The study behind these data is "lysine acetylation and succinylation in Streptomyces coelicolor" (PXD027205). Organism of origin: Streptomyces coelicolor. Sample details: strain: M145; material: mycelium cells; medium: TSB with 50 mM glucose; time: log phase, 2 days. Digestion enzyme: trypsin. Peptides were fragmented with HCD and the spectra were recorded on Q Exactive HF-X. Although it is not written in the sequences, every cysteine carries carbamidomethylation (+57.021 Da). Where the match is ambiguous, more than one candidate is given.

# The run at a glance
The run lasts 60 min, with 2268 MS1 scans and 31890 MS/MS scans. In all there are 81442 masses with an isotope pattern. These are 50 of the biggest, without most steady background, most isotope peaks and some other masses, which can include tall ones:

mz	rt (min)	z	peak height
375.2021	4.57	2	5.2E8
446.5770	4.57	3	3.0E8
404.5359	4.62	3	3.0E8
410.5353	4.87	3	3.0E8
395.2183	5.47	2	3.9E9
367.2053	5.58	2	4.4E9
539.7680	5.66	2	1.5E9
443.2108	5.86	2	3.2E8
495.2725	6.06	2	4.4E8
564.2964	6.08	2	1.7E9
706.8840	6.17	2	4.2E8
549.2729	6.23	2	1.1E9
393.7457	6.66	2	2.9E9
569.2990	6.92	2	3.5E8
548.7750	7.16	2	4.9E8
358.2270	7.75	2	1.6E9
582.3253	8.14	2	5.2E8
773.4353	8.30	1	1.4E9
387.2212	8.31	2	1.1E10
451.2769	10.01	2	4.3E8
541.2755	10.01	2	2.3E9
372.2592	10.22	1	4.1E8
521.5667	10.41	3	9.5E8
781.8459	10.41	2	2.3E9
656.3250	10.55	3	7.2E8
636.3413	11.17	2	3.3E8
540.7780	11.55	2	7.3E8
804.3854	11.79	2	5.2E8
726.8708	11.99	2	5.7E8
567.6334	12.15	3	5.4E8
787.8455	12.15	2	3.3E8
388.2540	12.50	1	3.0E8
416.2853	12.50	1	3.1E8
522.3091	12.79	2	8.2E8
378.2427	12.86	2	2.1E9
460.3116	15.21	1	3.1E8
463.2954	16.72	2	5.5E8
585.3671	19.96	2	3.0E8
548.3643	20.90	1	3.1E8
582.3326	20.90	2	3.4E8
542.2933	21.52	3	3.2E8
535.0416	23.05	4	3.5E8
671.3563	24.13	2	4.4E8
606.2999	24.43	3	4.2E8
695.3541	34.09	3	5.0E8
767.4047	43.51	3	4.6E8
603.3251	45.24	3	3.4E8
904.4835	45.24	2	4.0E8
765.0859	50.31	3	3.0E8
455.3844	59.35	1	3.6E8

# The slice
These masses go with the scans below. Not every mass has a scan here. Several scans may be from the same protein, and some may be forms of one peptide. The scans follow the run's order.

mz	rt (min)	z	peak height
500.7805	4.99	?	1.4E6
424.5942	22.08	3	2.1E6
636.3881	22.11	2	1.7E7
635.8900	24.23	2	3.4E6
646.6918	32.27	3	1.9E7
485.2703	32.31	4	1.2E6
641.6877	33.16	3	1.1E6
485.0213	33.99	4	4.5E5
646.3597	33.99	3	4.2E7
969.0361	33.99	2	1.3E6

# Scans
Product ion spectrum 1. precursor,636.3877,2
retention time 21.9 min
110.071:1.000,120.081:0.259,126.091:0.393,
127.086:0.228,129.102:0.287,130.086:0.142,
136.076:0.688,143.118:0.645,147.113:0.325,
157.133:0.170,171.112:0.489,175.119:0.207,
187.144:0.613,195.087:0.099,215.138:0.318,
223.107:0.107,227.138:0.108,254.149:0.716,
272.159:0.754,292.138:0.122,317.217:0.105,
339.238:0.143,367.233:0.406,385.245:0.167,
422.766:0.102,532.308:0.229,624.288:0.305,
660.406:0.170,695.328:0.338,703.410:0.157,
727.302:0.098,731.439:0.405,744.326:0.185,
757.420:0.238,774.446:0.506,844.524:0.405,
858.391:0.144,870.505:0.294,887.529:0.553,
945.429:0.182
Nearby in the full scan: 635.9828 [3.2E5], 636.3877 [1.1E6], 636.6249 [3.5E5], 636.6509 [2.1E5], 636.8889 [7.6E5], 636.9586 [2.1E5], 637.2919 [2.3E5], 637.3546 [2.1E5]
Assignments: 272.159 b3, 254.149 b3-H2O, 143.118 a2, 187.144 IT-CO internal, 887.529 y8, 774.446 y7, 171.112 b2, 367.233 b4-H2O, 147.113 y1, 215.138 IT internal, 870.505 y8-NH3, 129.102 y1-H2O, 757.420 y7-NH3, 532.308 y5, 385.245 b4, 703.410 y6, 130.086 y1-NH3, 317.217 y3
Potential peptides: {"GITILAK[Carbamyl]NTAVK": "90%"}
Source protein: Large ribosomal subunit assembly factor BipA (bipA, Q93IU4)

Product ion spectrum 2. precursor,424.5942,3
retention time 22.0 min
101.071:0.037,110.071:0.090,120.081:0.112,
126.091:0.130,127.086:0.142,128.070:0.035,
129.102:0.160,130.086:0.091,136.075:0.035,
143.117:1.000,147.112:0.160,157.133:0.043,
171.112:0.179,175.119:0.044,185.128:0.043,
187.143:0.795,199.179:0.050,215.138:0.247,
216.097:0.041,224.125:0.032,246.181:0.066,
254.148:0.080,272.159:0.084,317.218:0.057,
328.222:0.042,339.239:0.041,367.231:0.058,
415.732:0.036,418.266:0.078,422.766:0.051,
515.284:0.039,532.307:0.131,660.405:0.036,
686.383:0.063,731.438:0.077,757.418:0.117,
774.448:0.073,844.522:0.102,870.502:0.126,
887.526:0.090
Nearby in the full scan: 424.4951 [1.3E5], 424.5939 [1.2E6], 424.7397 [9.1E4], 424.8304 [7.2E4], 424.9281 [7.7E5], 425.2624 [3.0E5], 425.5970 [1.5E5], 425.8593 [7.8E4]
Same neutral mass and time as scan 1, whose b2, b3, y3, y5, y7 and y8 recur. So this is probably the same peptide, although on its own this scan gives no match.
Assignments: no assignments
Potential peptides: no peptide assigned

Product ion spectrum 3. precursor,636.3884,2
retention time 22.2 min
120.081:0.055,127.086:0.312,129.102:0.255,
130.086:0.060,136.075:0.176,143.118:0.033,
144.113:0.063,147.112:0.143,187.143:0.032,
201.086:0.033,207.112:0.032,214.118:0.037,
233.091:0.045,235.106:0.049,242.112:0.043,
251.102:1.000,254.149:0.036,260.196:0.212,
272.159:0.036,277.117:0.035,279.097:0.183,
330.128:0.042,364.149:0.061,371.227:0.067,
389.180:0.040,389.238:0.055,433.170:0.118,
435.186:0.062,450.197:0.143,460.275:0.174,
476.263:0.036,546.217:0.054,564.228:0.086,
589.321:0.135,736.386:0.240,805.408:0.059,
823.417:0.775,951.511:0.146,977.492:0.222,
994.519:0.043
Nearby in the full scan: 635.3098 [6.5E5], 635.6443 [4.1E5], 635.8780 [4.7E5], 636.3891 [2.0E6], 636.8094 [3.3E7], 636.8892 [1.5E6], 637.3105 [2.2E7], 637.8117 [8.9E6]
Assignments: no assignments
Potential peptides: unknown

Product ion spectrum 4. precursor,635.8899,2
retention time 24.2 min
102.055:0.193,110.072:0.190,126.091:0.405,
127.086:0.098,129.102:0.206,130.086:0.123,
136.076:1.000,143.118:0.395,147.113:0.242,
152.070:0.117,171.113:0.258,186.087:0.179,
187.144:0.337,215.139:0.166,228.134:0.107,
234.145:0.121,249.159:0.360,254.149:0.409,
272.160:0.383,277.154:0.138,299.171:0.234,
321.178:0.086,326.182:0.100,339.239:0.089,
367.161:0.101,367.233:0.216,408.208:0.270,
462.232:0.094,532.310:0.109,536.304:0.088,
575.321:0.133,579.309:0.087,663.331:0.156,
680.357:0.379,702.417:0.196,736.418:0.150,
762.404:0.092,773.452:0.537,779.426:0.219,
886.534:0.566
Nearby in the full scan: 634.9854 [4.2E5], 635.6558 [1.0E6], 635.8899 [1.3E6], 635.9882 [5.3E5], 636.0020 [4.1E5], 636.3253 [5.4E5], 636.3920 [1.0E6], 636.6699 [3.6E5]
Relative to scan 1, this peptide measures about 1.00 Da lighter. The peaks in common include that scan's b2, b3, y1 and y5. Moved by the same mass: that scan's y6 to 702.417, y7 to 773.452, y8 to 886.534.
Assignments: 886.534 y8, 773.452 y7, 254.149 b3-H2O, 126.091 immonium K(ac)-NH3, 143.118 a2, 272.160 b3, 171.113 b2, 147.113 y1, 367.233 b4-H2O, 129.102 y1-H2O, 702.417 y6, 130.086 y1-NH3, 532.310 y5
Potential peptides: {"GITILAK[Acetyl]NTAVK": "99%"}
Source protein: Large ribosomal subunit assembly factor BipA (bipA, Q93IU4)

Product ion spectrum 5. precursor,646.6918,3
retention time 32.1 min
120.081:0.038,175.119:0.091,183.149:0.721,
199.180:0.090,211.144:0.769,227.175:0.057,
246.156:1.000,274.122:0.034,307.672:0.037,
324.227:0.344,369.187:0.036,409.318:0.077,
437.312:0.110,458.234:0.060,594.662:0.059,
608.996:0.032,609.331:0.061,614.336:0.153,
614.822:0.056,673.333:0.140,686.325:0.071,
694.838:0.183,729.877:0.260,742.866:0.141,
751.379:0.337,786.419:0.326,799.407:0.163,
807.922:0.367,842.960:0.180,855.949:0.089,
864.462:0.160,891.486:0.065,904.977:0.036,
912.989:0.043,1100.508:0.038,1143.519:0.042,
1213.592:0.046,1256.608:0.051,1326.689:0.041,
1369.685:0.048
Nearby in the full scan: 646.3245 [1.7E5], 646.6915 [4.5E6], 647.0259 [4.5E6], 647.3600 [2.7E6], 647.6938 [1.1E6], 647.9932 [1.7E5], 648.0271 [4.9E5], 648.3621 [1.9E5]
Assignments: 246.156 y2, 211.144 b2, 183.149 a2, 807.922 y13++, 324.227 b3, 751.379 y12++, 694.838 y11++, 799.407 y13-NH3++, 864.462 y14++, 614.336 y5, 742.866 y12-NH3++, 437.312 b4, 175.119 y1, 199.180 II-CO internal, 855.949 y14-NH3++, 409.318 a4, 686.325 y11-NH3++, 609.331 y15+++ M+1, 458.234 y4, 227.175 II internal, 614.822 y10++, 912.989 y15++, 307.672 y5++, 369.187 DRP internal, 274.122 LC internal, 608.996 y15+++
Potential peptides: {"LPIILCINK[Carbamyl]TDRPDAR": "80%"}
Source protein: Large ribosomal subunit assembly factor BipA (bipA, Q93IU4), if the peptide is right

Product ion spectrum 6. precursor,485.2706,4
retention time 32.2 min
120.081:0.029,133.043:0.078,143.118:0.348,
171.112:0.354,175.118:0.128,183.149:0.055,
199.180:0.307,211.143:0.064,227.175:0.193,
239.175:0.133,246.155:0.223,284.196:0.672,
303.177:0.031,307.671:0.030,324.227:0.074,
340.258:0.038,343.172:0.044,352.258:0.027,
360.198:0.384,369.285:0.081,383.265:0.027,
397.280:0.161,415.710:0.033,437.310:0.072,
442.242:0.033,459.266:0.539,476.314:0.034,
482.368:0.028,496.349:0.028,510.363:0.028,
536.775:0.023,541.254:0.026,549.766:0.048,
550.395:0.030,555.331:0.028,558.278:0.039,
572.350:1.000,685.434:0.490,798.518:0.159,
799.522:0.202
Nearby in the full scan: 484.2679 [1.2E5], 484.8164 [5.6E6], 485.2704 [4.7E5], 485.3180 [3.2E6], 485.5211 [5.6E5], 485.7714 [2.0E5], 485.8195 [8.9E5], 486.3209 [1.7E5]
Assignments: 246.155 y2, 175.118 y1, 133.043 immonium C(cam), 324.227 b3, 437.310 b4, 211.143 b2, 183.149 a2, 549.766 y9-NH3++, 343.172 y3-H2O, 558.278 y9++, 415.710 y7++, 550.395 b5, 307.671 y5++
Potential peptides: {"LPIILCINK[Carbamyl]TDRPDAR": "35%"}
Source protein: Large ribosomal subunit assembly factor BipA (bipA, Q93IU4), if the peptide is right

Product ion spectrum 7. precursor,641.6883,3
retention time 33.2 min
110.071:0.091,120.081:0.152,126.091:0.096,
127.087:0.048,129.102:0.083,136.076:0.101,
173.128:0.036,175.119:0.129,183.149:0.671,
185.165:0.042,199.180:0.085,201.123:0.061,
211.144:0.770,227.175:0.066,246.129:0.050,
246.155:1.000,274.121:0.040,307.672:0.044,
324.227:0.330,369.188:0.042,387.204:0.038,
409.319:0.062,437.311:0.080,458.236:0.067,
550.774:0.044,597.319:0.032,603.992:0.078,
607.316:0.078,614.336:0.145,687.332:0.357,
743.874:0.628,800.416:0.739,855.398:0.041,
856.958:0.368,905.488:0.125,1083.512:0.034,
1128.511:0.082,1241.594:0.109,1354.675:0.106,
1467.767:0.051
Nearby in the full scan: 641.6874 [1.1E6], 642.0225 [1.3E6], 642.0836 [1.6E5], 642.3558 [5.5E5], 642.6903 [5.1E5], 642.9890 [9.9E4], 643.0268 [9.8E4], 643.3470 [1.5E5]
Assignments: 246.155 y2, 211.144 b2, 800.416 y13++, 183.149 a2, 743.874 y12++, 856.958 y14++, 687.332 y11++, 324.227 b3, 614.336 y5, 175.119 y1, 905.488 y15++, 199.180 II-CO internal, 437.311 b4, 603.992 y15+++, 607.316 y10++, 458.236 y4, 227.175 II internal, 409.319 a4, 246.129 LC-CO internal, 550.774 y9++, 307.672 y5++, 369.188 DRP internal, 274.121 LC internal, 387.204 ILC internal, 1083.512 y9-NH3
Potential peptides: {"LPIILCINK[Formyl]TDRPDAR": "85%"}
Source protein: Large ribosomal subunit assembly factor BipA (bipA, Q93IU4)

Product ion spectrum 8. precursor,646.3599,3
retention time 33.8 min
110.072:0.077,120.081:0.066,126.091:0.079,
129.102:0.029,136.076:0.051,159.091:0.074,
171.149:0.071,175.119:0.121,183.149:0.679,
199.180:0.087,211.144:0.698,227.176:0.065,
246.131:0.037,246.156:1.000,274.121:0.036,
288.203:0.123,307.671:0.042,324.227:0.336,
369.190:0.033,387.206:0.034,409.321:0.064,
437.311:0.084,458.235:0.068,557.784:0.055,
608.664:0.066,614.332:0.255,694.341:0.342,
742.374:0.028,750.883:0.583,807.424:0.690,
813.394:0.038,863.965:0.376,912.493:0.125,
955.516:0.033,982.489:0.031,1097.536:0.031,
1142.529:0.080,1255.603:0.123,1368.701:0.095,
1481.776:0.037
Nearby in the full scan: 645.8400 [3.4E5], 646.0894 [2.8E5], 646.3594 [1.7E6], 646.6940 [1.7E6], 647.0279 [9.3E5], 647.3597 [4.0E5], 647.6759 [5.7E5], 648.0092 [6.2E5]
Compared with scan 7, the neutral mass is about 14.01 Da heavier. Recurring here: that scan's b2, b3, b4, y1, y2, y4, y5 and y5++. Shifted by that mass, divided by the ion's charge: scan 7's y9++ to 557.784, y11++ to 694.341, y12++ to 750.883, y13++ to 807.424, y14++ to 863.965.
Assignments: 246.156 y2, 211.144 b2, 807.424 y13++, 183.149 a2, 750.883 y12++, 863.965 y14++, 694.341 y11++, 324.227 b3, 614.332 y5, 912.493 y15++, 175.119 y1, 199.180 II-CO internal, 437.311 b4, 126.091 immonium K(ac)-NH3, 458.235 y4, 608.664 y15+++, 227.176 II internal, 557.784 y9++, 307.671 y5++, 274.121 LC internal, 387.206 ILC internal, 369.190 DRP internal, 1097.536 y9-NH3, 742.374 y12-NH3++
Potential peptides: {"LPIILCINK[Acetyl]TDRPDAR": "99%"}
Source protein: Large ribosomal subunit assembly factor BipA (bipA, Q93IU4)

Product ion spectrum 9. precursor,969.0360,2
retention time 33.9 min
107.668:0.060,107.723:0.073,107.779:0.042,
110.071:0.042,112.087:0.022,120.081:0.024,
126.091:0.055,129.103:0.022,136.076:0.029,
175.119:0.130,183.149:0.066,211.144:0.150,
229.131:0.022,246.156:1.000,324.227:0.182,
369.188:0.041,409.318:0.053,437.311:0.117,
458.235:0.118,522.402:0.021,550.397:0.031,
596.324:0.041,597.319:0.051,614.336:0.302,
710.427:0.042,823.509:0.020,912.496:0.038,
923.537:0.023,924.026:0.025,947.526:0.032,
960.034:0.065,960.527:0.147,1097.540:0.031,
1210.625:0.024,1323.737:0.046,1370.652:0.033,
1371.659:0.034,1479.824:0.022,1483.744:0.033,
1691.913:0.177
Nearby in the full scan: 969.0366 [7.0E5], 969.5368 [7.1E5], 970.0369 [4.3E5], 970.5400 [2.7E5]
The same neutral mass as scan 8, in a different charge state and at about the same time. Recurring here: scan 8's b2, b3, b4, y1, y2, y4, y5 and y15++.
Assignments: 246.156 y2, 614.336 y5, 324.227 b3, 1691.913 b14, 211.144 b2, 960.527 parent-NH3++, 175.119 y1, 458.235 y4, 437.311 b4, 183.149 a2, 960.034 parent-H2O++, 126.091 immonium K(ac)-NH3, 409.318 a4, 1323.737 b11, 710.427 b6, 369.188 DRP internal, 596.324 y5-H2O, 912.496 y15++, 1371.659 y11-NH3 M+1, 1483.744 y12-NH3, 1370.652 y11-NH3, 550.397 b5, 1097.540 y9-NH3, 1210.625 y10-NH3, 1479.824 b12, 229.131 y2-NH3, 112.087 immonium R-NH3, 522.402 a5, 823.509 b7
Potential peptides: {"LPIILCINK[Acetyl]TDRPDAR": "99%"}
Source protein: Large ribosomal subunit assembly factor BipA (bipA, Q93IU4)

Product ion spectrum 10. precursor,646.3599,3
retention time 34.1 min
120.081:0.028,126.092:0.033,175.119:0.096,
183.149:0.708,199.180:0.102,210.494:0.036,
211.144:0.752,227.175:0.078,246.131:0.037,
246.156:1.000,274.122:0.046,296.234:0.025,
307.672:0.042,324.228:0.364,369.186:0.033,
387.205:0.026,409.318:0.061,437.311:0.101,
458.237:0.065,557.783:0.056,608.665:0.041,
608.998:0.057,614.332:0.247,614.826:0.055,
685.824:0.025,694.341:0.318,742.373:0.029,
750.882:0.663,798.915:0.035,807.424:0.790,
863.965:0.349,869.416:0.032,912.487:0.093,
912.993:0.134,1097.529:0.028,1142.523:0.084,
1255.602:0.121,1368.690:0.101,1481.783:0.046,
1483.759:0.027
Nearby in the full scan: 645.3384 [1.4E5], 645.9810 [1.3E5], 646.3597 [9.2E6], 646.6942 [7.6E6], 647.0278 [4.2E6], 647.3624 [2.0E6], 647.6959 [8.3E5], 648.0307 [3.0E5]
Same precursor as scan 8 and at about the same time. The peaks in common include scan 8's y5++, y9++, y11++, y12++, y13++, y14++, y15++ and y15+++.
Assignments: 246.156 y2, 807.424 y13++, 211.144 b2, 183.149 a2, 750.882 y12++, 324.228 b3, 863.965 y14++, 694.341 y11++, 614.332 y5, 912.993 y15++ M+1, 199.180 II-CO internal, 437.311 b4, 175.119 y1, 912.487 y15++, 227.175 II internal, 458.237 y4, 409.318 a4, 608.998 y15+++ M+1, 557.783 y9++, 274.122 LC internal, 307.672 y5++, 608.665 y15+++, 798.915 y13-NH3++, 369.186 DRP internal, 126.092 immonium K(ac)-NH3, 742.373 y12-NH3++, 1097.529 y9-NH3, 387.205 ILC internal, 296.234 a3, 685.824 y11-NH3++
Potential peptides: {"LPIILCINK[Acetyl]TDRPDAR": "99%"}
Source protein: Large ribosomal subunit assembly factor BipA (bipA, Q93IU4)

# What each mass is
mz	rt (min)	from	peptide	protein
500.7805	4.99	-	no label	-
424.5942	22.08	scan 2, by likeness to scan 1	GITILAK[Carbamyl]NTAVK	bipA
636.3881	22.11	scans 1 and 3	GITILAK[Carbamyl]NTAVK	bipA
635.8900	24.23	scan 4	GITILAK[Acetyl]NTAVK	bipA
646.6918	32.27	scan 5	LPIILCINK[Carbamyl]TDRPDAR (uncertain)	bipA, if the peptide is right
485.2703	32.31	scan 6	LPIILCINK[Carbamyl]TDRPDAR (only a guess)	bipA, if the peptide is right
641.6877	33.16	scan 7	LPIILCINK[Formyl]TDRPDAR	bipA
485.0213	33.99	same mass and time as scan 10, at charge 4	LPIILCINK[Acetyl]TDRPDAR	bipA
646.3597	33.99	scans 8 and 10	LPIILCINK[Acetyl]TDRPDAR	bipA
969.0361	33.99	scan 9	LPIILCINK[Acetyl]TDRPDAR	bipA

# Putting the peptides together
- Scans 1, 4, 7, 8, 9 and 10: 2 peptides of Large ribosomal subunit assembly factor BipA (bipA, Q93IU4). These scans cover residues 57-68 and 131-146 of its 635 residues. Scans 5 and 6 may belong here too.